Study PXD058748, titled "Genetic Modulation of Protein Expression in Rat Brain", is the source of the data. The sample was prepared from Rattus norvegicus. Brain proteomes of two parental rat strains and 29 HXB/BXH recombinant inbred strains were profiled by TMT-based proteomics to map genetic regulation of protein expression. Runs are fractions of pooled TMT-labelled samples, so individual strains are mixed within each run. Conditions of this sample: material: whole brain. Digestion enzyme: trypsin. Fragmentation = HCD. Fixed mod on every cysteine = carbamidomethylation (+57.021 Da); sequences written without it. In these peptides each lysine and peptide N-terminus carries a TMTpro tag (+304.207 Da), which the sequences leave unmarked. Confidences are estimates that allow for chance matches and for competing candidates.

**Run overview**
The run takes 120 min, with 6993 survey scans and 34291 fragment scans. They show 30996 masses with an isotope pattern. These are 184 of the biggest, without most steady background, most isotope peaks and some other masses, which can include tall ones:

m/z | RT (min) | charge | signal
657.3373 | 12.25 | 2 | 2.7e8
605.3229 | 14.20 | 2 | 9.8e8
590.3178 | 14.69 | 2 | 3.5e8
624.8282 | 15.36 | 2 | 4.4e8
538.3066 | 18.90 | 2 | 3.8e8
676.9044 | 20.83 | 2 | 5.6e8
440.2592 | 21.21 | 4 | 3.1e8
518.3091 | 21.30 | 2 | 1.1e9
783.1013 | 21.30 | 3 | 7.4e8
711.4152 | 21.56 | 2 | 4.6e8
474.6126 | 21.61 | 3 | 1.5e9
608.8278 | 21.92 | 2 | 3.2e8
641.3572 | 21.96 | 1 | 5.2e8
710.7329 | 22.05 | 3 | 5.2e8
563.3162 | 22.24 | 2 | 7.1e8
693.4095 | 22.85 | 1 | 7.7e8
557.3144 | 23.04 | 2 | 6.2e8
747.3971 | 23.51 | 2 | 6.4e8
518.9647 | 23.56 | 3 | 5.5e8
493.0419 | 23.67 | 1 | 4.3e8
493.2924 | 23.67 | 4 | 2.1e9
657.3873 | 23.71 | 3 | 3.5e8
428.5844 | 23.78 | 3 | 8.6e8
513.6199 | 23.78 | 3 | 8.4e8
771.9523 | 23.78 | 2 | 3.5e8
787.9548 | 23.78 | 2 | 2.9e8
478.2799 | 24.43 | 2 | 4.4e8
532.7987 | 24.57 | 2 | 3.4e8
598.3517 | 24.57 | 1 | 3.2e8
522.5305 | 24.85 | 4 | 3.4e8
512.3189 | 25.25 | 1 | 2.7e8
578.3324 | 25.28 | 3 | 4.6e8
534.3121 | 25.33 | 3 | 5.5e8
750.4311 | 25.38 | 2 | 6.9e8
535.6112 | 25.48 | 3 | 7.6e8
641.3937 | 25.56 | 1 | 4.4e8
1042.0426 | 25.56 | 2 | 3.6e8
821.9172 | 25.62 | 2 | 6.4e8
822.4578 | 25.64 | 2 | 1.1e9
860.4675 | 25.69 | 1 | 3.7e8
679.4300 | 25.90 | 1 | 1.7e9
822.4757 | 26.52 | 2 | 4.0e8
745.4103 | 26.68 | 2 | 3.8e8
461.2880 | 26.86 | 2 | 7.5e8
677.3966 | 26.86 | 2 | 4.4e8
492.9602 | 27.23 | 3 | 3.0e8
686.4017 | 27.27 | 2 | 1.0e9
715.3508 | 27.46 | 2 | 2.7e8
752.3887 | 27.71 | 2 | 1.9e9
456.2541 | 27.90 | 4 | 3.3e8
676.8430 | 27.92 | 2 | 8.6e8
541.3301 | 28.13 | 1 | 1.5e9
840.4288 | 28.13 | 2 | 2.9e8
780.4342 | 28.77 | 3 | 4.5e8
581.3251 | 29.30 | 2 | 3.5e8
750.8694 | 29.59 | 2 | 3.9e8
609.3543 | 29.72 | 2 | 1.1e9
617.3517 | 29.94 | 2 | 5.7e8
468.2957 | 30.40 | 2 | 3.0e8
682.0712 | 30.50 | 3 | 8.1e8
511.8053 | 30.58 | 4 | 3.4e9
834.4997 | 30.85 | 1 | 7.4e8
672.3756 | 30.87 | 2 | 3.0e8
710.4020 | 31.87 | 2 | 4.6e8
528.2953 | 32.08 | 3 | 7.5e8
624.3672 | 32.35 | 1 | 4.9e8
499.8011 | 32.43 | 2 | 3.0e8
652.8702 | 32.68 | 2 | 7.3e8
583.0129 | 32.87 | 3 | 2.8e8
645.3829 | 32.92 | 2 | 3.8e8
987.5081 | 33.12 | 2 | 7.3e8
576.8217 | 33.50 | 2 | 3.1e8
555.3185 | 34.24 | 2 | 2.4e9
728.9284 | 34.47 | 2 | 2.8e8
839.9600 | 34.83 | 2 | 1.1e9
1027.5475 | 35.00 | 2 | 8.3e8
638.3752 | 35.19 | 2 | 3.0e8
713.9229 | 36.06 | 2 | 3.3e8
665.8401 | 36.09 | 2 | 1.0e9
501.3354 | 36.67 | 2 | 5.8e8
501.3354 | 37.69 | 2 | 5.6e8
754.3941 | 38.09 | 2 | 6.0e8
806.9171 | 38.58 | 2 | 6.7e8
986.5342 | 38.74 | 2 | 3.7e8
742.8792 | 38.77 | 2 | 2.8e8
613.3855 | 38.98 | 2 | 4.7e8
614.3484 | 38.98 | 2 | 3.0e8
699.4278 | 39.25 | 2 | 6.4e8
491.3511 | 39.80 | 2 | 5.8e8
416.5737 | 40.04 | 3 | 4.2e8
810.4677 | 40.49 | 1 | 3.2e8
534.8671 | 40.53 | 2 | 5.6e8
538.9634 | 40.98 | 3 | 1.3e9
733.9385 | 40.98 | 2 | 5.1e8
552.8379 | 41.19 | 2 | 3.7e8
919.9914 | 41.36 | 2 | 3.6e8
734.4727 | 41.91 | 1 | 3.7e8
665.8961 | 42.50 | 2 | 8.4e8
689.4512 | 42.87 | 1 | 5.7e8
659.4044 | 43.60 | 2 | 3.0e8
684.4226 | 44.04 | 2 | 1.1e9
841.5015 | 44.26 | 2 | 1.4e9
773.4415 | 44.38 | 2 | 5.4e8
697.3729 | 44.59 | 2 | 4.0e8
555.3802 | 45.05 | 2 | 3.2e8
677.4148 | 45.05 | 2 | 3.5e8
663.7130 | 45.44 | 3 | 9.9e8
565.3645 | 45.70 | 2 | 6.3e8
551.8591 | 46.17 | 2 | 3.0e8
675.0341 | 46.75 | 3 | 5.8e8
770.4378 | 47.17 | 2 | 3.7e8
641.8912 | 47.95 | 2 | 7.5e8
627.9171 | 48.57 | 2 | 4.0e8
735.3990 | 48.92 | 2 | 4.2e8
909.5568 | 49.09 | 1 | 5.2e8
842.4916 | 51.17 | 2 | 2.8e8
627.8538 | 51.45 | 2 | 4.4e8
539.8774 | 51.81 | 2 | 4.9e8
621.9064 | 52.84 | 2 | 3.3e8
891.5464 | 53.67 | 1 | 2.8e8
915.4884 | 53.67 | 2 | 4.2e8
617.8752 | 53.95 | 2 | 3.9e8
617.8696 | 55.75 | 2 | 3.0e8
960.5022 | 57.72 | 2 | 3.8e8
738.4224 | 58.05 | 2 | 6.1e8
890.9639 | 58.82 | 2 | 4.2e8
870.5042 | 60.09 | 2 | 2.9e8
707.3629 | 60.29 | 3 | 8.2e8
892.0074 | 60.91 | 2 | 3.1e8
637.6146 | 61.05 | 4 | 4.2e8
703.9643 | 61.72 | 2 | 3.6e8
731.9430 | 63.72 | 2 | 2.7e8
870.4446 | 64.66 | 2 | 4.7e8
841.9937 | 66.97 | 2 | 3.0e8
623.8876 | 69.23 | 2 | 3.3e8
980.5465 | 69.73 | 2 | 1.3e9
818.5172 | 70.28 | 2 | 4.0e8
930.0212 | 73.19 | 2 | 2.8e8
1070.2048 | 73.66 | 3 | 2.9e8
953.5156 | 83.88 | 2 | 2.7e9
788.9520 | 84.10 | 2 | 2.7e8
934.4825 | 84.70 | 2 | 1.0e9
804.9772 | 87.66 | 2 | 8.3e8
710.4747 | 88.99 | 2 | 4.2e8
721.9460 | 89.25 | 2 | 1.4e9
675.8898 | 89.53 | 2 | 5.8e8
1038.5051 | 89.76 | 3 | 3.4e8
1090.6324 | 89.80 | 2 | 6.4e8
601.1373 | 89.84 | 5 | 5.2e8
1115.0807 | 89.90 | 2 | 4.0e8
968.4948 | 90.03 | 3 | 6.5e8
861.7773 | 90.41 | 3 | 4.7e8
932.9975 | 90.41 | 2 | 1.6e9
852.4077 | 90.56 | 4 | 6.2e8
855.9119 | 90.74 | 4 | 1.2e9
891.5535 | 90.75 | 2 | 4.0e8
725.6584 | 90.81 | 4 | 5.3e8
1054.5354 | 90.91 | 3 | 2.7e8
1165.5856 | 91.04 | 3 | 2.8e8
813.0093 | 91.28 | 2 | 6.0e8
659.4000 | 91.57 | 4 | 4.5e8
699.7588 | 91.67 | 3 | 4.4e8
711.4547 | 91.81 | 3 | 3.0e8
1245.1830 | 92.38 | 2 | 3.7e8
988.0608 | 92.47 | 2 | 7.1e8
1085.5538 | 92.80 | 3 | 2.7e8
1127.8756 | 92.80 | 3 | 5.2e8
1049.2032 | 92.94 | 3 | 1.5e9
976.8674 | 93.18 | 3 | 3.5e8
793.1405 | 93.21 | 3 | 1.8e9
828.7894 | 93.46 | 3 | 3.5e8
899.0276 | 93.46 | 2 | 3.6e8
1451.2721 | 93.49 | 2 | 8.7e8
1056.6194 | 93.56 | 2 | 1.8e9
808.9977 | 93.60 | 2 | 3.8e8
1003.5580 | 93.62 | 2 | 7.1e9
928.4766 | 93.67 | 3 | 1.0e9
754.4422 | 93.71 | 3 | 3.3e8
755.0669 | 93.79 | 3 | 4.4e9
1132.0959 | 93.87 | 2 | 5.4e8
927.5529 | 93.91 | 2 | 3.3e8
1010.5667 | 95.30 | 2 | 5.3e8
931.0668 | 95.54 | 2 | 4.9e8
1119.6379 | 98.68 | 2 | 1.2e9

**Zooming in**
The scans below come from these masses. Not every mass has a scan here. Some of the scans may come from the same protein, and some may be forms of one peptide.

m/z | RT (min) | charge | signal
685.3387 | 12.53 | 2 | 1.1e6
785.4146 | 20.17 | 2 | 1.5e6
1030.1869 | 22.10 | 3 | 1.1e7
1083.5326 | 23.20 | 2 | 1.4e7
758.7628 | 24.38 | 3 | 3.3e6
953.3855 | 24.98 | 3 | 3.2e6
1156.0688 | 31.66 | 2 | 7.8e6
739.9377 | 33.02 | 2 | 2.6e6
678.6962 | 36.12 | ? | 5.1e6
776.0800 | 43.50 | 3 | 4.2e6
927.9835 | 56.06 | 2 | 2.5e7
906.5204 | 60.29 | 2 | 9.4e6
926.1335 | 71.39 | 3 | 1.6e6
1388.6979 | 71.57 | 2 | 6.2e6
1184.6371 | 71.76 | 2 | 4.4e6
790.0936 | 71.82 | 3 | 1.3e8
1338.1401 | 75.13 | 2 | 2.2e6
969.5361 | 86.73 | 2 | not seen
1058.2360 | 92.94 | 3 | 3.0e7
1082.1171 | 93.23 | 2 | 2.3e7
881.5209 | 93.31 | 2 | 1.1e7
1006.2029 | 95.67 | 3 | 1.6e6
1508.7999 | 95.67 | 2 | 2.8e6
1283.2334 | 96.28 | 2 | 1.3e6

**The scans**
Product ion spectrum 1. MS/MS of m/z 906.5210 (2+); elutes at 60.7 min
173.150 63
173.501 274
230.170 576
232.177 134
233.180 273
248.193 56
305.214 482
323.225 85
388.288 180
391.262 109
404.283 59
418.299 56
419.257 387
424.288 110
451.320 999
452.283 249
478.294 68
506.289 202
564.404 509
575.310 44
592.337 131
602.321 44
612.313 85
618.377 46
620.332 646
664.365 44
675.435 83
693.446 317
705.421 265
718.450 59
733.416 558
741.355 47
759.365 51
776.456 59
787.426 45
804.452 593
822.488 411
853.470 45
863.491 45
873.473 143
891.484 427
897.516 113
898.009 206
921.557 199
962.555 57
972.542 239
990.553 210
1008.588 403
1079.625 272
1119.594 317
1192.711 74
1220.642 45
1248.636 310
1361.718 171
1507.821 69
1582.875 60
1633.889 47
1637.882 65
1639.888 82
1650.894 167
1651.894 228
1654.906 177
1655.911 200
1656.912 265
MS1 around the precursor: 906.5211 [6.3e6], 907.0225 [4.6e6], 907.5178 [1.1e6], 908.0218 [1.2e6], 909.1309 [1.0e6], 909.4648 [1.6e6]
Call: EADLTREELK (50%) / EADLTRELEK (20%) / something unlisted (30%)
These differ by one swap of neighbours.
Peak labels for the first candidate: cleaved tag = 305.214 | y1 = 451.320 | y2 = 564.404 | y3-H2O = 675.435 | y3 = 693.446 | y4 = 822.488 | precursor-H2O(2+) = 897.516 | precursor-NH3(2+) = 898.009 | a6 = 962.555 | b6-H2O = 972.542 | b6 = 990.553 | b7 = 1119.594 | y7 = 1192.711 | a8 = 1220.642 | b8 = 1248.636 | b9 = 1361.718

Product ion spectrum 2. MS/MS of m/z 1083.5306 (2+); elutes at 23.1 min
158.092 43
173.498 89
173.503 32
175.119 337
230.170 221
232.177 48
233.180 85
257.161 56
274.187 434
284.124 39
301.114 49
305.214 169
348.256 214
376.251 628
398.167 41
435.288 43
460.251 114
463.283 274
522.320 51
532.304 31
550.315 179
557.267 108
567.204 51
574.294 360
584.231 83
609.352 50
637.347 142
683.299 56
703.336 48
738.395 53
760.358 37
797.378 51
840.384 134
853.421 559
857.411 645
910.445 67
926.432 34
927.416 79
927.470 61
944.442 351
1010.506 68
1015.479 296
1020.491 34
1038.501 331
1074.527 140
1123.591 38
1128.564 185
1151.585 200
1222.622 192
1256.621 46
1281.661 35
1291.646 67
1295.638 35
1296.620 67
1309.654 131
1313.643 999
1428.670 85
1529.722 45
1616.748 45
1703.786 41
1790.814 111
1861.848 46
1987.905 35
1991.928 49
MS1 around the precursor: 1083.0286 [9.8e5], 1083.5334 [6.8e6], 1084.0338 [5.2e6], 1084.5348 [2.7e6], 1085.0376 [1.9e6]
Call: ASSSTDGQLASPGENGEVR (99%)
Peak labels: y1-NH3 = 158.092 | y1 = 175.119 | y2-NH3 = 257.161 | y2 = 274.187 | int PGE = 284.124 | int DGQ = 301.114 | cleaved tag = 305.214 | a1 = 348.256 | b1 = 376.251 | int PGEN = 398.167 | a2 = 435.288 | y4 = 460.251 | b2 = 463.283 | a3 = 522.320 | b3-H2O = 532.304 | b3 = 550.315 | y5-NH3 = 557.267 | y5 = 574.294 | int PGENGE = 584.231 | a4 = 609.352 | b4 = 637.347 | y6 = 703.336 | b5 = 738.395 | y7 = 760.358 | y8-NH3 = 840.384 | b6 = 853.421 | y8 = 857.411 | b7 = 910.445 | y9-H2O = 926.432 | y9-NH3 = 927.416 | y9 = 944.442 | a8 = 1010.506 | y10 = 1015.479 | b8-H2O = 1020.491 | b8 = 1038.501 | precursor-H2O(2+) = 1074.527 | a9 = 1123.591 | y11 = 1128.564 | b9 = 1151.585 | b10 = 1222.622 | y12 = 1256.621 | a11 = 1281.661 | b11-H2O = 1291.646 | y13-H2O = 1295.638 | y13-NH3 = 1296.620 | b11 = 1309.654 | y13 = 1313.643 | y14 = 1428.670 | y15 = 1529.722 | y16 = 1616.748 | y17 = 1703.786 | y18 = 1790.814

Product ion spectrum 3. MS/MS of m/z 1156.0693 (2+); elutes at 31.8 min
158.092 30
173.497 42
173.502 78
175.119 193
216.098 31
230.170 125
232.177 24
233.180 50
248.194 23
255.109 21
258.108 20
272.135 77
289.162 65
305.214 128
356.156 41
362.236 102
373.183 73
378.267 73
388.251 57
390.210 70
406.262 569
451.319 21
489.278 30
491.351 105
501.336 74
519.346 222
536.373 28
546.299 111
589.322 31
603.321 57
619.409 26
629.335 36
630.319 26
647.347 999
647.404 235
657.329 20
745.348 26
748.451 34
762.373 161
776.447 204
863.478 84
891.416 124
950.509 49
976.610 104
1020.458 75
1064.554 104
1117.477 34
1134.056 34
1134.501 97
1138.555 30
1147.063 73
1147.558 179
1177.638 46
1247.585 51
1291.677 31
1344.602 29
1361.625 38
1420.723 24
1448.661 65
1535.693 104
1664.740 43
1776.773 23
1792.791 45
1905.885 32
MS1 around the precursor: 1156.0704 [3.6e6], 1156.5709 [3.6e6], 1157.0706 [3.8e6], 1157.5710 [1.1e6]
Call: TIQESSNLNEEDTGVTNR (99%)
Peak labels: y1-NH3 = 158.092 | y1 = 175.119 | int TN = 216.098 | int QE = 258.108 | y2-NH3 = 272.135 | y2 = 289.162 | cleaved tag = 305.214 | y3-NH3 = 373.183 | a1 = 378.267 | y3 = 390.210 | b1 = 406.262 | y4 = 489.278 | a2 = 491.351 | b2-H2O = 501.336 | b2 = 519.346 | y5 = 546.299 | a3 = 619.409 | y6-H2O = 629.335 | y6-NH3 = 630.319 | y6 = 647.347 | b3 = 647.404 | y7-NH3 = 745.348 | a4 = 748.451 | y7 = 762.373 | b4 = 776.447 | b5 = 863.478 | y8 = 891.416 | b6 = 950.509 | y9 = 1020.458 | b7 = 1064.554 | y10-NH3 = 1117.477 | y10 = 1134.501 | precursor-H2O(2+) = 1147.063 | precursor-NH3(2+) = 1147.558 | b8 = 1177.638 | y11 = 1247.585 | b9 = 1291.677 | y12-NH3 = 1344.602 | y12 = 1361.625 | b10 = 1420.723 | y13 = 1448.661 | y14 = 1535.693 | y15 = 1664.740 | y16 = 1792.791 | y17 = 1905.885

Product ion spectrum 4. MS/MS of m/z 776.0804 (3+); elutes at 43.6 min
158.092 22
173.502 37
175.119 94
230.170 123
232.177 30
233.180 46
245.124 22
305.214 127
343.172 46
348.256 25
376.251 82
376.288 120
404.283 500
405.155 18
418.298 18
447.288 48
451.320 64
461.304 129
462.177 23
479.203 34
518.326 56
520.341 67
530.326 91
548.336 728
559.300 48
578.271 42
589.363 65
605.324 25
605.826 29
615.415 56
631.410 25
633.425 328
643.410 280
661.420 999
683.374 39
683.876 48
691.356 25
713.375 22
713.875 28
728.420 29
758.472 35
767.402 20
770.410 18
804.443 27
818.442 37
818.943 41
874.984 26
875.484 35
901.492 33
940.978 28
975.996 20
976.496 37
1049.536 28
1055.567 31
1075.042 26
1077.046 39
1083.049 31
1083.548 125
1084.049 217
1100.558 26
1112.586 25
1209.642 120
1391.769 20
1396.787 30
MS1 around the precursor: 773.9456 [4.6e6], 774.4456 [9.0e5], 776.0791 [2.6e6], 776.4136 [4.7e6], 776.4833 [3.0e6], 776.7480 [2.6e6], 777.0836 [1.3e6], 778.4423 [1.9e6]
Call: AAAAADGERPGPGPLLVGCSR (99%)
Peak labels: y1-NH3 = 158.092 | y1 = 175.119 | y2-NH3 = 245.124 | cleaved tag = 305.214 | a1 = 348.256 | b1 = 376.251 | y3-NH3 = 405.155 | b2 = 447.288 | y4-NH3 = 462.177 | y4 = 479.203 | b3 = 518.326 | b9(2+) = 559.300 | y5 = 578.271 | b4 = 589.363 | y12(2+) = 605.324 | y12(2+)+i = 605.826 | y13(2+) = 683.374 | y13(2+)+i = 683.876 | y6 = 691.356 | b13(2+) = 713.375 | b13(2+)+i = 713.875 | y15-H2O(2+) = 767.402 | precursor-NH3(3+) = 770.410 | y7 = 804.443 | b15(2+) = 818.442 | b15(2+)+i = 818.943 | b16(2+) = 874.984 | b16(2+)+i = 875.484 | y8 = 901.492 | y20(2+) = 975.996 | y20(2+)+i = 976.496 | y10 = 1055.567 | b9-NH3 = 1100.558 | y11 = 1112.586 | y12 = 1209.642

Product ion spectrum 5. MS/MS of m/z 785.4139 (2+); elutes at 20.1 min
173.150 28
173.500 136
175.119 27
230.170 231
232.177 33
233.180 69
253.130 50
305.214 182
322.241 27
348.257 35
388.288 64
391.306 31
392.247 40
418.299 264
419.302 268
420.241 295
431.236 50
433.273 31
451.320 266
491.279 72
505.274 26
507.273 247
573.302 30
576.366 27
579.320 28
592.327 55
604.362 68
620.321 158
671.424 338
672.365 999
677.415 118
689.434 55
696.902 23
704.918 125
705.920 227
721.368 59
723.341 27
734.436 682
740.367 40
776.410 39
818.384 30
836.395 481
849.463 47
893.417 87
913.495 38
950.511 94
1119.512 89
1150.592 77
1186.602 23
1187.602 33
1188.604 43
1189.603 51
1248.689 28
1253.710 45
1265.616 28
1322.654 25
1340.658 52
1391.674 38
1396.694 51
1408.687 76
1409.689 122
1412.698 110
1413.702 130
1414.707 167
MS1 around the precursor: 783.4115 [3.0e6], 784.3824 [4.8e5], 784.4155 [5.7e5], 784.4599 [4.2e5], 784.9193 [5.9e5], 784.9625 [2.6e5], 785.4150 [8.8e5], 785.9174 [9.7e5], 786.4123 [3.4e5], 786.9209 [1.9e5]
Call: DAETDGPEK (99%)
Peak labels: cleaved tag = 305.214 | a1 = 392.247 | b1 = 420.241 | y1 = 451.320 | b2 = 491.279 | a3 = 592.327 | b3 = 620.321 | y3 = 677.415 | b4 = 721.368 | y4 = 734.436 | precursor-H2O(2+) = 776.410 | b5-H2O = 818.384 | b5 = 836.395 | y5 = 849.463 | b6 = 893.417 | y6 = 950.511 | b8 = 1119.512 | y8 = 1150.592

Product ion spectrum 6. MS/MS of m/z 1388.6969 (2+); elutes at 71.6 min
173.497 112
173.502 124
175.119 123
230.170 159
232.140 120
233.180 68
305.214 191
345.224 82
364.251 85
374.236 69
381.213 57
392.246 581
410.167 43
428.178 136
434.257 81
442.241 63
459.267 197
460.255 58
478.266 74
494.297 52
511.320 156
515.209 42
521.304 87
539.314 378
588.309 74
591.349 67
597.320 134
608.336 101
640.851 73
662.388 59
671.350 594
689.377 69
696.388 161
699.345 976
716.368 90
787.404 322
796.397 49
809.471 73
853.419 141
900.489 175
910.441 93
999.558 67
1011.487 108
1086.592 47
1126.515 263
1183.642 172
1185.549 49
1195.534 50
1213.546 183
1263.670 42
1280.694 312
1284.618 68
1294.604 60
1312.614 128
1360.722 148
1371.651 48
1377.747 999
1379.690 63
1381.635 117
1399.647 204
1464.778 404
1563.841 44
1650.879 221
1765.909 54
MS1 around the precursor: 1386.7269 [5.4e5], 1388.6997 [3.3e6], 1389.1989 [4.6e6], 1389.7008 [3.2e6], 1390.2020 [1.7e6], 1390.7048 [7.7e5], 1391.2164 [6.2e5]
Call: SFCPGGTDSVSPPPSVIAQENLGR (99%)
Peak labels: y1 = 175.119 | y2 = 232.140 | cleaved tag = 305.214 | y3 = 345.224 | a1 = 364.251 | int VSPP = 381.213 | b1 = 392.246 | int PGGTD = 428.178 | y4-NH3 = 442.241 | y4 = 459.267 | int PPPSV = 478.266 | int PPSVI = 494.297 | a2 = 511.320 | int PGGTDS = 515.209 | b2-H2O = 521.304 | b2 = 539.314 | y5 = 588.309 | int PPPSVI = 591.349 | y12(2+) = 640.851 | a3 = 671.350 | y13(2+) = 689.377 | b3 = 699.345 | y6 = 716.368 | y7 = 787.404 | b4 = 796.397 | b5 = 853.419 | y8 = 900.489 | b6 = 910.441 | y9 = 999.558 | b7 = 1011.487 | y10 = 1086.592 | b8 = 1126.515 | y11 = 1183.642 | a9 = 1185.549 | b9-H2O = 1195.534 | b9 = 1213.546 | y12-NH3 = 1263.670 | y12 = 1280.694 | a10 = 1284.618 | b10-H2O = 1294.604 | b10 = 1312.614 | y13-NH3 = 1360.722 | a11 = 1371.651 | y13 = 1377.747 | precursor-H2O(2+) = 1379.690 | b11-H2O = 1381.635 | b11 = 1399.647 | y14 = 1464.778 | y15 = 1563.841 | y16 = 1650.879 | y17 = 1765.909

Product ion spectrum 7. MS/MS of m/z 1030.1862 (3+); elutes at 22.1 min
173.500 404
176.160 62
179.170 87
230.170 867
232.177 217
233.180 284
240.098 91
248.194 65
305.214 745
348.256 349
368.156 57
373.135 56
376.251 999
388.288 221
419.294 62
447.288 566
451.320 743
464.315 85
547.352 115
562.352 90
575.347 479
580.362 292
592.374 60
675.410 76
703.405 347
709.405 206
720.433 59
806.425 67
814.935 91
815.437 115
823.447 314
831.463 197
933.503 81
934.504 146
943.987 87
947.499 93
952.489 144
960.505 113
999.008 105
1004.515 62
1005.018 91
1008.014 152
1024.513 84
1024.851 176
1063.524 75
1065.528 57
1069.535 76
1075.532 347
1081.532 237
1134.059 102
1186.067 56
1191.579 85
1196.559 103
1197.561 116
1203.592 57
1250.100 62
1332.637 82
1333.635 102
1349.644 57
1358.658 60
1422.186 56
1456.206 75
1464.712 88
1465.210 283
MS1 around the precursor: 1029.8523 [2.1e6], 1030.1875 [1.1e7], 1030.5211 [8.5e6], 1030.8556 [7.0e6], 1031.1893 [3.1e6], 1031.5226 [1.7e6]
Call: AAQQQEDQEQKDEENEEK (99%)
Peak labels: cleaved tag = 305.214 | a1 = 348.256 | int QED = 373.135 | b1 = 376.251 | a2 = 419.294 | b2 = 447.288 | y1 = 451.320 | a3 = 547.352 | y2-H2O = 562.352 | b3 = 575.347 | y2 = 580.362 | a4 = 675.410 | b4 = 703.405 | y3 = 709.405 | y4-NH3 = 806.425 | y8(2+) = 814.935 | y8(2+)+i = 815.437 | y4 = 823.447 | b5 = 831.463 | y5 = 952.489 | b6 = 960.505 | y11-NH3(2+) = 999.008 | b12(2+) = 1004.515 | b12(2+)+i = 1005.018 | precursor-NH3(3+) = 1024.513 | precursor-NH3(3+)+i = 1024.851 | y6-H2O = 1063.524 | b7 = 1075.532 | y6 = 1081.532 | y7 = 1196.559 | y7+i = 1197.561 | b8 = 1203.592 | b9 = 1332.637 | b9+i = 1333.635

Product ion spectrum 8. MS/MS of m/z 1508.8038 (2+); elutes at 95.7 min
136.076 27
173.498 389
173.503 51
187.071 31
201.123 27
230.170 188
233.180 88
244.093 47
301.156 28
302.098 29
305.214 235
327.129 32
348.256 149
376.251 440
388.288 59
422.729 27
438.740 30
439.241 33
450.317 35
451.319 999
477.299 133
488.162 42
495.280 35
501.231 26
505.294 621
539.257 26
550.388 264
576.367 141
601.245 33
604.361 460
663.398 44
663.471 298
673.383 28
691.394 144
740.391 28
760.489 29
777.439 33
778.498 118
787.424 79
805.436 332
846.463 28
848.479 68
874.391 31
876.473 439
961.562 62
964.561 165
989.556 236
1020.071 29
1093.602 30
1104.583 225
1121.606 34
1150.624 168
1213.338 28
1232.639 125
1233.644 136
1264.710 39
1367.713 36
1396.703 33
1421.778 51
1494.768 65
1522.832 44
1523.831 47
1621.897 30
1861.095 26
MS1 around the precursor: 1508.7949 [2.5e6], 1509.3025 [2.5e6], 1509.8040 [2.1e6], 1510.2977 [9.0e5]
Call: AEVSNAIDQYVTGTIGEGEDLVK (99%)
Peak labels: imm. Y = 136.076 | int GE = 187.071 | int VT = 201.123 | int DQ = 244.093 | int GED = 302.098 | cleaved tag = 305.214 | a1 = 348.256 | b1 = 376.251 | y1 = 451.319 | a2 = 477.299 | b2 = 505.294 | y2 = 550.388 | a3 = 576.367 | b3 = 604.361 | a4 = 663.398 | y3 = 663.471 | b4-H2O = 673.383 | b4 = 691.394 | y4-H2O = 760.489 | a5 = 777.439 | y4 = 778.498 | b5-H2O = 787.424 | b5 = 805.436 | a6 = 848.479 | b6 = 876.473 | a7 = 961.562 | y6 = 964.561 | b7 = 989.556 | y7 = 1093.602 | b8 = 1104.583 | y8 = 1150.624 | b9 = 1232.639 | b9+i = 1233.644 | y11 = 1421.778 | b11 = 1494.768 | y12 = 1522.832 | y12+i = 1523.831 | y13 = 1621.897

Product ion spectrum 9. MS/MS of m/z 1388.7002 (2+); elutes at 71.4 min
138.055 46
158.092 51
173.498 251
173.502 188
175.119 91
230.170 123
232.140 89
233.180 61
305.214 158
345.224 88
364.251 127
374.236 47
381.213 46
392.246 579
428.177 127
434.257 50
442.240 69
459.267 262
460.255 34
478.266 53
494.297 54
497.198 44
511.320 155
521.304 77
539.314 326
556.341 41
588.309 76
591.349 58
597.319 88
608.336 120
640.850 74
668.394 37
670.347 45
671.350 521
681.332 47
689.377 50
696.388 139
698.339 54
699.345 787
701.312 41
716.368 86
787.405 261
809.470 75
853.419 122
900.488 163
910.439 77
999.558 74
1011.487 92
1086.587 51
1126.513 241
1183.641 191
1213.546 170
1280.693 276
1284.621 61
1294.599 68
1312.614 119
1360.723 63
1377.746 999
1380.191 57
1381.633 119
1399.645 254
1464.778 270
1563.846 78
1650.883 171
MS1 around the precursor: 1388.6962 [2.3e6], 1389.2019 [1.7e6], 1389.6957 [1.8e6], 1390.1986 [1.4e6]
The same precursor as scan 6 and at about the same time. Shared peaks include scan 6's y11, y12, y12(2+), y13, y13(2+), y14, y15 and y16.
Call: SFCPGGTDSVSPPPSVIAQENLGR (99%)
Peak labels: y1-NH3 = 158.092 | y1 = 175.119 | y2 = 232.140 | cleaved tag = 305.214 | y3 = 345.224 | a1 = 364.251 | int VSPP = 381.213 | b1 = 392.246 | int PGGTD = 428.177 | y4-NH3 = 442.240 | y4 = 459.267 | int PPPSV = 478.266 | int PPSVI = 494.297 | a2 = 511.320 | b2-H2O = 521.304 | b2 = 539.314 | y5 = 588.309 | int PPPSVI = 591.349 | y12(2+) = 640.850 | a3 = 671.350 | b3-H2O = 681.332 | y13(2+) = 689.377 | b3 = 699.345 | y6 = 716.368 | y7 = 787.405 | b5 = 853.419 | y8 = 900.488 | b6 = 910.439 | y9 = 999.558 | b7 = 1011.487 | y10 = 1086.587 | b8 = 1126.513 | y11 = 1183.641 | b9 = 1213.546 | y12 = 1280.693 | a10 = 1284.621 | b10-H2O = 1294.599 | b10 = 1312.614 | y13-NH3 = 1360.723 | y13 = 1377.746 | precursor-NH3(2+) = 1380.191 | b11-H2O = 1381.633 | b11 = 1399.645 | y14 = 1464.778 | y15 = 1563.846 | y16 = 1650.883

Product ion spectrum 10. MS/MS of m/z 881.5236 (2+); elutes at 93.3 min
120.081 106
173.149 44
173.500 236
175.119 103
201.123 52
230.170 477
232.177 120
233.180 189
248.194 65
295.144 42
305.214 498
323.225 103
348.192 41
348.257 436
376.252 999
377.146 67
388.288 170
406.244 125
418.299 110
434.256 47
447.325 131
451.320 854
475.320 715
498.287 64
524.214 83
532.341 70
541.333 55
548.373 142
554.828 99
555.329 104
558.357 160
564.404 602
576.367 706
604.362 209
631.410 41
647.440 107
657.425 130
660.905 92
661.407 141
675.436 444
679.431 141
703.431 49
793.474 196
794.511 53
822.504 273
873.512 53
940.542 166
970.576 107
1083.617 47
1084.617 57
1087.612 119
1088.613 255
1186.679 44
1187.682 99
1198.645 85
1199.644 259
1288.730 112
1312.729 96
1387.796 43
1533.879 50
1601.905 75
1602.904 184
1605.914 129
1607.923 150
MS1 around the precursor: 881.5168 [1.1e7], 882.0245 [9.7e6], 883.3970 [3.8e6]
Call: AVTVFFNDIK (99%)
Peak labels: imm. F = 120.081 | int VT = 201.123 | int FF = 295.144 | cleaved tag = 305.214 | int TVF = 348.192 | a1 = 348.257 | b1 = 376.252 | int FND = 377.146 | a2 = 447.325 | y1 = 451.320 | b2 = 475.320 | int FFND = 524.214 | a3 = 548.373 | b3-H2O = 558.357 | y2 = 564.404 | b3 = 576.367 | a4 = 647.440 | b4-H2O = 657.425 | b4 = 675.436 | y3 = 679.431 | y4 = 793.474 | a5 = 794.511 | b5 = 822.504 | y5 = 940.542 | b7 = 1083.617 | b7+i = 1084.617 | y6 = 1087.612 | y7 = 1186.679 | b8 = 1198.645

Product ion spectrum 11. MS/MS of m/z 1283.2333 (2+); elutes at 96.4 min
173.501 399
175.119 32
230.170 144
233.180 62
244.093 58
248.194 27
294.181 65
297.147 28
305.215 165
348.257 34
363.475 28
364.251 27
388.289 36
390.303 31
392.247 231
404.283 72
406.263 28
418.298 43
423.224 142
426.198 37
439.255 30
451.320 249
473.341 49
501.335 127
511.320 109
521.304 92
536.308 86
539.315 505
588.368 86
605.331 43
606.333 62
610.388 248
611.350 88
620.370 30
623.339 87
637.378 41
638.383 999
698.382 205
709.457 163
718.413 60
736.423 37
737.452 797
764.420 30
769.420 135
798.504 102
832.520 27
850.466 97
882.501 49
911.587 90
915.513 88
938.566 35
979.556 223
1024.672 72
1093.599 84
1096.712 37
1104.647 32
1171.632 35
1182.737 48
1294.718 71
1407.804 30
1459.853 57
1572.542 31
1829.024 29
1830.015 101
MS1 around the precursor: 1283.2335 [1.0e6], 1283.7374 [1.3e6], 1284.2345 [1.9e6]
Call: SFVVPPVELSINPLASCK (99%)
Peak labels: int VPP = 294.181 | cleaved tag = 305.215 | a1 = 364.251 | b1 = 392.247 | int PPVE = 423.224 | int PVEL = 439.255 | y1 = 451.320 | a2 = 511.320 | b2-H2O = 521.304 | int PPVEL = 536.308 | b2 = 539.315 | a3 = 610.388 | y2 = 611.350 | b3-H2O = 620.370 | int PPVELS = 623.339 | b3 = 638.383 | y3 = 698.382 | a4 = 709.457 | b4 = 737.452 | y4 = 769.420 | y5 = 882.501 | y6 = 979.556 | y7 = 1093.599 | y14 = 1829.024

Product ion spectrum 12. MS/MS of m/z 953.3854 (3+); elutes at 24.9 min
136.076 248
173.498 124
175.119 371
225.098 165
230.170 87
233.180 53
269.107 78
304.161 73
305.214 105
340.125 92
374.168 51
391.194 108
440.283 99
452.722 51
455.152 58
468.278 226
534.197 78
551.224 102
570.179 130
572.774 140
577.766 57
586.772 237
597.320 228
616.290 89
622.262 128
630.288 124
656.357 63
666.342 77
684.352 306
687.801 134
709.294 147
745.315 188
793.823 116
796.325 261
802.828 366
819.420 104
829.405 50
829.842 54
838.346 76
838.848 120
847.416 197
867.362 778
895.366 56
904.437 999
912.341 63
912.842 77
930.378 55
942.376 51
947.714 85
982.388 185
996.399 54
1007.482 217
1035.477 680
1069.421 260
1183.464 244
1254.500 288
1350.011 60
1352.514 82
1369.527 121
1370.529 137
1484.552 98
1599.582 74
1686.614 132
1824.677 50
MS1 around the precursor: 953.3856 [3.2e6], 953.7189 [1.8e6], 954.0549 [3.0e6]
Call: YESYGMHSDDDANSDASSACSER (99%)
Peak labels: imm. Y = 136.076 | y1 = 175.119 | int HS = 225.098 | int MH = 269.107 | y2 = 304.161 | cleaved tag = 305.214 | int HSD = 340.125 | y3-NH3 = 374.168 | y3 = 391.194 | a1 = 440.283 | int HSDD = 455.152 | b1 = 468.278 | y4-NH3 = 534.197 | y4 = 551.224 | b7-H2O(2+) = 577.766 | b7(2+) = 586.772 | b2 = 597.320 | y5 = 622.262 | b8(2+) = 630.288 | a3 = 656.357 | b3-H2O = 666.342 | b3 = 684.352 | b9(2+) = 687.801 | y6 = 709.294 | b10(2+) = 745.315 | b11-H2O(2+) = 793.823 | y7 = 796.325 | b11(2+) = 802.828 | a4 = 819.420 | b4-H2O = 829.405 | b12(2+) = 838.346 | b12(2+)+i = 838.848 | b4 = 847.416 | y8 = 867.362 | b13(2+) = 895.366 | b5 = 904.437 | y17(2+) = 912.341 | y17(2+)+i = 912.842 | b14-NH3(2+) = 930.378 | precursor-NH3(3+) = 947.714 | y9 = 982.388 | b15(2+) = 996.399 | a6 = 1007.482 | b6 = 1035.477 | y10 = 1069.421 | y11 = 1183.464 | y12 = 1254.500 | y13 = 1369.527 | y13+i = 1370.529 | y14 = 1484.552 | y15 = 1599.582 | y16 = 1686.614

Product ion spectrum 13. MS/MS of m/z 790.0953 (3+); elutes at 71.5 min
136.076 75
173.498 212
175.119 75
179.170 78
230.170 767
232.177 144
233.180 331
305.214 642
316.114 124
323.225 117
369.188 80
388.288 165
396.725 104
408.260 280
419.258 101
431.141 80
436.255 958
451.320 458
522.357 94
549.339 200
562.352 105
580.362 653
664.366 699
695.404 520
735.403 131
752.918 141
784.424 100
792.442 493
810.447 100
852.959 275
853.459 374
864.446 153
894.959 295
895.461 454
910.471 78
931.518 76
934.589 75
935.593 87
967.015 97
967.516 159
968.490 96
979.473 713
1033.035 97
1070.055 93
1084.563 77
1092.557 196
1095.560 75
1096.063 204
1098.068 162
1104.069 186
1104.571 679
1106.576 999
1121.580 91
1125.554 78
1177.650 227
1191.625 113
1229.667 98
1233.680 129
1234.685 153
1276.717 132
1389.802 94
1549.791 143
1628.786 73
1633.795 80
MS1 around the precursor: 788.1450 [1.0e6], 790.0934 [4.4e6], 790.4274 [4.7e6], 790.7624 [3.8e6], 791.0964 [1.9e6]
Call: MLDAEDIVGTARPDEK (99%)
Peak labels: cleaved tag = 305.214 | int DAE = 316.114 | int RPD = 369.188 | y4(2+) = 396.725 | a1 = 408.260 | int DAED = 431.141 | b1 = 436.255 | y1 = 451.320 | b2 = 549.339 | y2-H2O = 562.352 | y2 = 580.362 | b3 = 664.366 | y10(2+) = 695.404 | b4 = 735.403 | y11(2+) = 752.918 | precursor-NH3(3+) = 784.424 | y4 = 792.442 | y13(2+) = 852.959 | y13(2+)+i = 853.459 | b5 = 864.446 | b14(2+) = 894.959 | b14(2+)+i = 895.461 | y14(2+) = 910.471 | y5-NH3 = 931.518 | y15(2+) = 967.015 | y15(2+)+i = 967.516 | b6 = 979.473 | b7 = 1092.557 | y8 = 1177.650 | b8 = 1191.625 | y9 = 1276.717 | y10 = 1389.802

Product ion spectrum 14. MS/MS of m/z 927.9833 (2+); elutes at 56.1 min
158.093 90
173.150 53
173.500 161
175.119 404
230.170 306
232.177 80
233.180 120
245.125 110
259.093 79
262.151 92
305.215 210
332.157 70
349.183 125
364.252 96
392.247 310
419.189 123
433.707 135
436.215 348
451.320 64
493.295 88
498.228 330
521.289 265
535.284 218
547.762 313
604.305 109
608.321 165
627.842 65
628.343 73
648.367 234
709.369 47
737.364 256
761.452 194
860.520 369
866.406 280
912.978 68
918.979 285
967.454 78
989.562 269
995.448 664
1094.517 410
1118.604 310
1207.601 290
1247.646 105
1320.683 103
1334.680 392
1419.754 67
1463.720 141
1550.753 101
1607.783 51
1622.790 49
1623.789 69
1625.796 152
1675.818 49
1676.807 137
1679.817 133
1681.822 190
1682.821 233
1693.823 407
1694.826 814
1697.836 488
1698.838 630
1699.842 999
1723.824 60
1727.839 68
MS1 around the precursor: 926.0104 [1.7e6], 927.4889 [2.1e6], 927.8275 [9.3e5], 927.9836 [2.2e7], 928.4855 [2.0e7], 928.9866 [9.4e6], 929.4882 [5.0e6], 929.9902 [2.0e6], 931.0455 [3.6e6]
Call: SESEEEVLLVSSSR (99%)
Peak labels: y1-NH3 = 158.093 | y1 = 175.119 | y2-NH3 = 245.125 | int EE = 259.093 | y2 = 262.151 | cleaved tag = 305.215 | y3-NH3 = 332.157 | y3 = 349.183 | a1 = 364.252 | b1 = 392.247 | y4-NH3 = 419.189 | y4 = 436.215 | a2 = 493.295 | b2 = 521.289 | y5 = 535.284 | b3 = 608.321 | y6 = 648.367 | a4 = 709.369 | b4 = 737.364 | y7 = 761.452 | y8 = 860.520 | b5 = 866.406 | precursor-H2O(2+) = 918.979 | a6 = 967.454 | y9 = 989.562 | b6 = 995.448 | b7 = 1094.517 | y10 = 1118.604 | b8 = 1207.601 | y11 = 1247.646 | b9 = 1320.683 | y12 = 1334.680 | b10 = 1419.754 | y13 = 1463.720

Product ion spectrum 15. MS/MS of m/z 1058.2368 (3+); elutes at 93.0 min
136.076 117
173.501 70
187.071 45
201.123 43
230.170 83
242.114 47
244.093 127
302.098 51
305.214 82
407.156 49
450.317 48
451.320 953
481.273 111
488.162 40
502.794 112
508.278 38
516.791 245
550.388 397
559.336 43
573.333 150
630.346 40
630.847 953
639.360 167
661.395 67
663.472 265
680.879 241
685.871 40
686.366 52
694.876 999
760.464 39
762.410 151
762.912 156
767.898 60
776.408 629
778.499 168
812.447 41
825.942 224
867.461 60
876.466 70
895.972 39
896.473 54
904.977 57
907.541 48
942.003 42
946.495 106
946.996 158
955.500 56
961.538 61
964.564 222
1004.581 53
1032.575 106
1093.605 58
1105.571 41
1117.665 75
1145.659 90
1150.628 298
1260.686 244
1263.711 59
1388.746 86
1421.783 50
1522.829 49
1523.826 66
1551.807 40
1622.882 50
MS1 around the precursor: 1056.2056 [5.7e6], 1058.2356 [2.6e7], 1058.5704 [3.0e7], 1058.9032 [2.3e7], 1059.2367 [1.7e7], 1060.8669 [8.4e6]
Relative to scan 8, the neutral mass is about 156.10 Da heavier. Shared peaks include scan 8's y2, y3, y4, y6, y7, y8, y11 and y12. Moved by the same mass: that scan's b2 to 661.395 (b3 here), b3 to 760.464 (b4 here), b5 to 961.538 (b6 here), b6 to 1032.575 (b7 here), b7 to 1145.659 (b8 here).
Call: RAEVSNAIDQYVTGTIGEGEDLVK (99%)
Peak labels: imm. Y = 136.076 | int GE = 187.071 | int VT = 201.123 | int DQ = 244.093 | int GED = 302.098 | cleaved tag = 305.214 | int DQY = 407.156 | y1 = 451.320 | b6(2+) = 481.273 | b7-NH3(2+) = 508.278 | b7(2+) = 516.791 | y2 = 550.388 | b8(2+) = 573.333 | b9(2+) = 630.847 | b3 = 661.395 | y3 = 663.472 | b10-H2O(2+) = 685.871 | b10-NH3(2+) = 686.366 | b10(2+) = 694.876 | b4 = 760.464 | b11-NH3(2+) = 767.898 | b11(2+) = 776.408 | y4 = 778.499 | b12(2+) = 825.942 | b13-H2O(2+) = 867.461 | b13(2+) = 876.466 | b14-H2O(2+) = 895.972 | b14-H2O(2+)+i = 896.473 | b14(2+) = 904.977 | y5 = 907.541 | b15-H2O(2+) = 946.495 | b15-H2O(2+)+i = 946.996 | b15(2+) = 955.500 | b6 = 961.538 | y6 = 964.564 | a7 = 1004.581 | b7 = 1032.575 | y7 = 1093.605 | a8 = 1117.665 | b8 = 1145.659 | y8 = 1150.628 | b9 = 1260.686 | y9 = 1263.711 | b10 = 1388.746 | y11 = 1421.783 | y12 = 1522.829 | y12+i = 1523.826 | b11 = 1551.807

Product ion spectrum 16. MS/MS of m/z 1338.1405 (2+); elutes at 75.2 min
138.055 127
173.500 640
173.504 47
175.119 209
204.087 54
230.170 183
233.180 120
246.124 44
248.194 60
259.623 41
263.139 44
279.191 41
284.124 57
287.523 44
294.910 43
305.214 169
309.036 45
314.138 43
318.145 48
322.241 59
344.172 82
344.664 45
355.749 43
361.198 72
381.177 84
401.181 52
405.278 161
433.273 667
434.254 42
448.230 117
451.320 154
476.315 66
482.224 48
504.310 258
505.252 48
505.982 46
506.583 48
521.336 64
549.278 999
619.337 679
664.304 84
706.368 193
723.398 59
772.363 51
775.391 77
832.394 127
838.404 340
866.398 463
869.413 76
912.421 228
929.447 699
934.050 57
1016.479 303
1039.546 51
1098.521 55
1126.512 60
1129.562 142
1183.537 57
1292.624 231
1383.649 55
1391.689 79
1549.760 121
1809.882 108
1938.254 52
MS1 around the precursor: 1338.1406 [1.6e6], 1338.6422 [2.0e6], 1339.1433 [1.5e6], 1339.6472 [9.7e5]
Call: QADSCPYGTVYLSPPADTSWR (99%)
Peak labels: y1 = 175.119 | int VY = 263.139 | int PAD = 284.124 | cleaved tag = 305.214 | int PYG = 318.145 | y2-NH3 = 344.172 | y2 = 361.198 | int PPAD = 381.177 | a1 = 405.278 | b1 = 433.273 | y3 = 448.230 | a2 = 476.315 | int PPADT = 482.224 | b2 = 504.310 | y4 = 549.278 | b3 = 619.337 | y5 = 664.304 | b4 = 706.368 | y14(2+) = 775.391 | y7 = 832.394 | a5 = 838.404 | b5 = 866.398 | y8-NH3 = 912.421 | y8 = 929.447 | y9 = 1016.479 | a7 = 1098.521 | b7 = 1126.512 | y10 = 1129.562 | b8 = 1183.537 | y11 = 1292.624 | b10 = 1383.649 | y12 = 1391.689 | y14 = 1549.760 | y16 = 1809.882

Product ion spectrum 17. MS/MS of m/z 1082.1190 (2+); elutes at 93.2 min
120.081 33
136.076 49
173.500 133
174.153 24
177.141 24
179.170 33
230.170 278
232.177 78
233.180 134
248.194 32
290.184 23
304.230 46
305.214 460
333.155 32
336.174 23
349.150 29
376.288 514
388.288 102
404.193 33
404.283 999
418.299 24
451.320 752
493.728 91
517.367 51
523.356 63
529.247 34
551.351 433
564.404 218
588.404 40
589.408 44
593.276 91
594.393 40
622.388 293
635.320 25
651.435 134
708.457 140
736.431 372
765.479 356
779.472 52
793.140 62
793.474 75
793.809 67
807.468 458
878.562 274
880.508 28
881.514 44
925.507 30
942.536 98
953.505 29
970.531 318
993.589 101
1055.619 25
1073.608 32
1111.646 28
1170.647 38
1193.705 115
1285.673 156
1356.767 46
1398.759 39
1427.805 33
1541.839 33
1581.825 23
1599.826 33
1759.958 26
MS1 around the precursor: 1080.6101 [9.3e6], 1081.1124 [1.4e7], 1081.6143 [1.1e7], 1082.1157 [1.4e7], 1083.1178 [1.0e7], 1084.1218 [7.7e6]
Call: VFANAYLSDLGGSIK (99%)
Peak labels: imm. F = 120.081 | imm. Y = 136.076 | cleaved tag = 305.214 | int FAN = 333.155 | int NAY = 349.150 | a1 = 376.288 | int FANA = 404.193 | b1 = 404.283 | y1 = 451.320 | a2 = 523.356 | b2 = 551.351 | y2 = 564.404 | a3 = 594.393 | b3 = 622.388 | y3 = 651.435 | y4 = 708.457 | b4 = 736.431 | y5 = 765.479 | a5 = 779.472 | b5 = 807.468 | y6 = 878.562 | a6 = 942.536 | b6-NH3 = 953.505 | b6 = 970.531 | y7 = 993.589 | precursor-NH3(2+) = 1073.608 | b8 = 1170.647 | y9 = 1193.705 | b9 = 1285.673 | y10 = 1356.767 | b10 = 1398.759 | y11 = 1427.805 | y12 = 1541.839 | b13-H2O = 1581.825 | b13 = 1599.826 | y14 = 1759.958

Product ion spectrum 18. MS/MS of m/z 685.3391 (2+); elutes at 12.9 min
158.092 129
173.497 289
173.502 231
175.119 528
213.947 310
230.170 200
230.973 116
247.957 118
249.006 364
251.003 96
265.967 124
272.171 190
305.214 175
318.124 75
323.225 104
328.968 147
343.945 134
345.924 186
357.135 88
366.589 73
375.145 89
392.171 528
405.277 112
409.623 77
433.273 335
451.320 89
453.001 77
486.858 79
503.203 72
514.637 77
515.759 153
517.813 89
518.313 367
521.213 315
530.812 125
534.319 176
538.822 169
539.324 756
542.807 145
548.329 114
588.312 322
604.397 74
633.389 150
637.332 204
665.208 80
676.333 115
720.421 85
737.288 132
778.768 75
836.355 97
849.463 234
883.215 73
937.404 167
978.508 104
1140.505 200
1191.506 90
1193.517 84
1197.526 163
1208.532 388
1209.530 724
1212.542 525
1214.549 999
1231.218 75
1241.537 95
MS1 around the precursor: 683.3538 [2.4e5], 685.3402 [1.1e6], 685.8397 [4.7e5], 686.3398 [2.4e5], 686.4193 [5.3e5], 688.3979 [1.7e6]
Call: QTVSEEGCR (99%)
Peak labels: y1-NH3 = 158.092 | y1 = 175.119 | cleaved tag = 305.214 | y2-NH3 = 318.124 | y3-NH3 = 375.145 | y3 = 392.171 | a1 = 405.277 | b1 = 433.273 | y4-H2O = 503.203 | y4 = 521.213 | b2 = 534.319 | b3 = 633.389 | precursor-H2O(2+) = 676.333 | b4 = 720.421 | y6 = 737.288 | y7 = 836.355 | b5 = 849.463 | y8 = 937.404 | b6 = 978.508

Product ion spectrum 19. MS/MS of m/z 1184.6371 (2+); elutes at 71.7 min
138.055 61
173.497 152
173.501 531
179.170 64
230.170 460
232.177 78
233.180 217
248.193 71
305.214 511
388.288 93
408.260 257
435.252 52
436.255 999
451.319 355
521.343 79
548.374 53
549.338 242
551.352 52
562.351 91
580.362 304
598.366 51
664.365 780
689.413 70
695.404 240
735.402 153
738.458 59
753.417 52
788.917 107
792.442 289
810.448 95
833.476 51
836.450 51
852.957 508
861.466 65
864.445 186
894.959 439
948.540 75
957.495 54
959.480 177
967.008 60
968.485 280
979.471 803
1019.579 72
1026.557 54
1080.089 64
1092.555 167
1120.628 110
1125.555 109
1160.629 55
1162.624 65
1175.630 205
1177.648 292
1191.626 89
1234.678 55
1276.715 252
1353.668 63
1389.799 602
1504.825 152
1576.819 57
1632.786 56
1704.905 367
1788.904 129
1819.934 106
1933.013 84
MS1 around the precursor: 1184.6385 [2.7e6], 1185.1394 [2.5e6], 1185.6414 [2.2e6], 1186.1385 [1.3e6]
Same neutral mass as scan 13, at another charge and at about the same time. The peaks in common include scan 13's y2, y4, y8, y9, y10, y10(2+), y13(2+) and y15(2+).
Call: MLDAEDIVGTARPDEK (99%)
Peak labels: cleaved tag = 305.214 | a1 = 408.260 | b1 = 436.255 | y1 = 451.319 | a2 = 521.343 | b2 = 549.338 | y2-H2O = 562.351 | y2 = 580.362 | b3 = 664.365 | y10(2+) = 695.404 | b4 = 735.402 | b12(2+) = 788.917 | y4 = 792.442 | a5 = 836.450 | y13(2+) = 852.957 | b5 = 864.445 | b14(2+) = 894.959 | y5 = 948.540 | b15(2+) = 959.480 | y15(2+) = 967.008 | b6 = 979.471 | y6 = 1019.579 | b7 = 1092.555 | y7 = 1120.628 | y8-NH3 = 1160.629 | precursor-H2O(2+) = 1175.630 | y8 = 1177.648 | b8 = 1191.626 | y9 = 1276.715 | y10 = 1389.799 | y11 = 1504.825 | b12 = 1576.819 | y13 = 1704.905 | b14 = 1788.904 | y14 = 1819.934 | y15 = 1933.013

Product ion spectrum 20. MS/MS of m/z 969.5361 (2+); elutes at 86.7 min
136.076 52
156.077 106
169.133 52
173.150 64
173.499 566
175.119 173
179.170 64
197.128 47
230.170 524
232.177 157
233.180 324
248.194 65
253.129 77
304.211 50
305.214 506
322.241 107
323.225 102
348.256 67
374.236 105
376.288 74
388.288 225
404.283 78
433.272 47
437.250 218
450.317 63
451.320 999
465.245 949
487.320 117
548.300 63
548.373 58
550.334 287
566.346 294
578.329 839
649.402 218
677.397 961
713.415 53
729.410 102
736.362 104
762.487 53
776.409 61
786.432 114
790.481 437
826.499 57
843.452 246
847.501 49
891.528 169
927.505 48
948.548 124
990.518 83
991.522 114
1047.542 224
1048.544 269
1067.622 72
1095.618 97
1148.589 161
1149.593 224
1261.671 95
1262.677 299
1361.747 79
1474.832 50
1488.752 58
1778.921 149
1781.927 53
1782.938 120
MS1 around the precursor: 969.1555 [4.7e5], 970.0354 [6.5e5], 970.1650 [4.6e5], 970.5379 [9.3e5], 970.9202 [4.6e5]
Call: CLVLTGFGGYDK (99%)
Peak labels: imm. Y = 136.076 | cleaved tag = 305.214 | a1 = 437.250 | y1 = 451.320 | b1 = 465.245 | a2 = 550.334 | y2 = 566.346 | b2 = 578.329 | a3 = 649.402 | b3 = 677.397 | y3 = 729.410 | a4 = 762.487 | y4 = 786.432 | b4 = 790.481 | y5 = 843.452 | b5 = 891.528 | b6 = 948.548 | y6 = 990.518 | y7 = 1047.542 | y7+i = 1048.544 | a7 = 1067.622 | b7 = 1095.618 | y8 = 1148.589 | y8+i = 1149.593 | y9 = 1261.671

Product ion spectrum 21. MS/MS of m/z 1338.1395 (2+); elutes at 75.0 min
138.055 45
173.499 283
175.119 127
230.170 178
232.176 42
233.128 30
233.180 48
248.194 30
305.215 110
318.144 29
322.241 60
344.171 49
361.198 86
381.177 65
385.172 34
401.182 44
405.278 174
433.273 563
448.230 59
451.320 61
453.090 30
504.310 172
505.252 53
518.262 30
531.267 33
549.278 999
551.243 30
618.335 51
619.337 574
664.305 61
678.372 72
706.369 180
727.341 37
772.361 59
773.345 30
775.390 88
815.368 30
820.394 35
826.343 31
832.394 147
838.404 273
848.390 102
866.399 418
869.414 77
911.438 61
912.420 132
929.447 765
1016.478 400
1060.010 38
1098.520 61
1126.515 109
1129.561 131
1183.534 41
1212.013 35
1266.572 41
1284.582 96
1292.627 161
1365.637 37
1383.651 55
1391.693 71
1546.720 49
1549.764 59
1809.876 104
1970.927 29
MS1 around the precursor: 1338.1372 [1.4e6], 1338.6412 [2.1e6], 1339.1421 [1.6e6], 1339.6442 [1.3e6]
The same precursor as scan 16 and at about the same time. Recurring here: that scan's y8, y9, y10, y11, y12, y14, y14(2+) and y16.
Call: QADSCPYGTVYLSPPADTSWR (99%)
Peak labels: y1 = 175.119 | cleaved tag = 305.215 | int PYG = 318.144 | y2-NH3 = 344.171 | y2 = 361.198 | int PPAD = 381.177 | int PADT = 385.172 | a1 = 405.278 | b1 = 433.273 | y3 = 448.230 | b2 = 504.310 | int PYGTV = 518.262 | y4-H2O = 531.267 | y4 = 549.278 | b3 = 619.337 | y5 = 664.305 | a4 = 678.372 | b4 = 706.369 | y14(2+) = 775.390 | y7-NH3 = 815.368 | y7 = 832.394 | a5 = 838.404 | b5-H2O = 848.390 | b5 = 866.399 | y8-H2O = 911.438 | y8-NH3 = 912.420 | y8 = 929.447 | y9 = 1016.478 | a7 = 1098.520 | b7 = 1126.515 | y10 = 1129.561 | b8 = 1183.534 | b9-H2O = 1266.572 | b9 = 1284.582 | y11 = 1292.627 | b10-H2O = 1365.637 | b10 = 1383.651 | y12 = 1391.693 | b11 = 1546.720 | y14 = 1549.764 | y16 = 1809.876

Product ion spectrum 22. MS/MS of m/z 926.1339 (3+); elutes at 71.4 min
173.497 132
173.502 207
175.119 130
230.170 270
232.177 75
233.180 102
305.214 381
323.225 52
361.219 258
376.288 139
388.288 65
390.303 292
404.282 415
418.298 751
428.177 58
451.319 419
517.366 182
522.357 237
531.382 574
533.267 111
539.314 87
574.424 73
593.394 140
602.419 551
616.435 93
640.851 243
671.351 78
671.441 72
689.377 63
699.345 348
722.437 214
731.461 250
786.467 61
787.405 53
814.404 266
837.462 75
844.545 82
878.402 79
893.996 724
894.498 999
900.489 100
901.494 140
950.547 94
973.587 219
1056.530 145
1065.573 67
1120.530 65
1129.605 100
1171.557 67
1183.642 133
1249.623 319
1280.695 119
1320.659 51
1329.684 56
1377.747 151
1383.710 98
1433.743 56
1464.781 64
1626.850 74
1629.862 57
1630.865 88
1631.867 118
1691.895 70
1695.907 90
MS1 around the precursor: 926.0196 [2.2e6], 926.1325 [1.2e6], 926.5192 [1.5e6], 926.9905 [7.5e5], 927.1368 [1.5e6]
Same neutral mass as scan 6, in a different charge state and at about the same time. Recurring here: scan 6's y7, y8, y11, y12, y12(2+), y13, y13(2+) and y14.
Call: SFCPGGTDSVSPPPSVIAQENLGR (90%)
Peak labels: y1 = 175.119 | cleaved tag = 305.214 | b2 = 539.314 | y12(2+) = 640.851 | a3 = 671.351 | y13(2+) = 689.377 | b3 = 699.345 | y7 = 787.405 | y8 = 900.489 | y11 = 1183.642 | y12 = 1280.695 | y13 = 1377.747 | y14 = 1464.781

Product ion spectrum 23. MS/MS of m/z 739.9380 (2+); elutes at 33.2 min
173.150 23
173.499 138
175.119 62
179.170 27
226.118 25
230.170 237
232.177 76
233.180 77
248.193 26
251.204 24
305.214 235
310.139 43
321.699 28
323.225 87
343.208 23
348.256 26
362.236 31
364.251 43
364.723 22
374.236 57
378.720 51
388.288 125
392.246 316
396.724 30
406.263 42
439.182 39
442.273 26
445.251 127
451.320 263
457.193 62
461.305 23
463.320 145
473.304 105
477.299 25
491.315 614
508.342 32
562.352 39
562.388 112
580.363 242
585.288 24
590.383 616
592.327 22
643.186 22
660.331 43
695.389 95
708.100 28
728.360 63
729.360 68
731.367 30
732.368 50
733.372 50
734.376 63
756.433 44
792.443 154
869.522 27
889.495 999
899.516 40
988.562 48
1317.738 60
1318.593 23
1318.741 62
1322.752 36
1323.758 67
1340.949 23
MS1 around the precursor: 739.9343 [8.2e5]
Call: SVVPPDEK (99%)
Peak labels: cleaved tag = 305.214 | int PPD = 310.139 | a1 = 364.251 | b1 = 392.246 | y4(2+) = 396.724 | int PPDE = 439.182 | y5(2+) = 445.251 | y1 = 451.320 | a2 = 463.320 | b2-H2O = 473.304 | b2 = 491.315 | y2-H2O = 562.352 | a3 = 562.388 | y2 = 580.363 | b3 = 590.383 | y3 = 695.389 | y4 = 792.443 | y5 = 889.495 | b6 = 899.516 | y6 = 988.562

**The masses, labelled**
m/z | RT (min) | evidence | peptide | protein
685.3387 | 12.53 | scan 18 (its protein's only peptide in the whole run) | QTVSEEGCR | Grem2 (rests on one peptide)
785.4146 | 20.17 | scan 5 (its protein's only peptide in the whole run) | DAETDGPEK | Pum2 (rests on one peptide)
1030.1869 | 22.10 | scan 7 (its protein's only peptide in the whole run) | AAQQQEDQEQKDEENEEK | Igbp1 (rests on one peptide)
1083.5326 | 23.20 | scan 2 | ASSSTDGQLASPGENGEVR | Prkce
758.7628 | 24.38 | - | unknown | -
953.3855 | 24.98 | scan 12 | YESYGMHSDDDANSDASSACSER | Clasp2
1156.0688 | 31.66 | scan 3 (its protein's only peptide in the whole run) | TIQESSNLNEEDTGVTNR | Arhgap21 (rests on one peptide)
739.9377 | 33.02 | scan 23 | SVVPPDEK | Myo10 (or a close relative)
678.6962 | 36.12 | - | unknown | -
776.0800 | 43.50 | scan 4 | AAAAADGERPGPGPLLVGCSR | Fxr2
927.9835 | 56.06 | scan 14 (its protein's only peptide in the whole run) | SESEEEVLLVSSSR | Nudt3 (rests on one peptide)
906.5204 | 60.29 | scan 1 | EADLTREELK (only a guess) | -
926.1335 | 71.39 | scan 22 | SFCPGGTDSVSPPPSVIAQENLGR | Ube2o
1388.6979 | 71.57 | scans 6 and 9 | SFCPGGTDSVSPPPSVIAQENLGR | Ube2o
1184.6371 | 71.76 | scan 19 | MLDAEDIVGTARPDEK | Actn1
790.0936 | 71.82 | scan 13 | MLDAEDIVGTARPDEK | Actn1
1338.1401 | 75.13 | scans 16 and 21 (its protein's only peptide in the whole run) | QADSCPYGTVYLSPPADTSWR | Crtc1 (rests on one peptide)
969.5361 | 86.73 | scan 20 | CLVLTGFGGYDK | Vat1
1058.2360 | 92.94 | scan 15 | RAEVSNAIDQYVTGTIGEGEDLVK | Atic
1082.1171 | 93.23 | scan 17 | VFANAYLSDLGGSIK | Aldh1a1
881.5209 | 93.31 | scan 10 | AVTVFFNDIK | Slc16a7
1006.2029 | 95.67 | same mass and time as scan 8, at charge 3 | AEVSNAIDQYVTGTIGEGEDLVK | Atic
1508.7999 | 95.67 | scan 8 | AEVSNAIDQYVTGTIGEGEDLVK | Atic
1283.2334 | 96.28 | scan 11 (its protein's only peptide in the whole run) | SFVVPPVELSINPLASCK | Astn2 (rests on one peptide)

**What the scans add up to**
- Scans 8 and 15: 2 peptides of Bifunctional purine biosynthesis protein ATIC (Atic, O35567). These scans cover residues 484-507 of its 592 residues.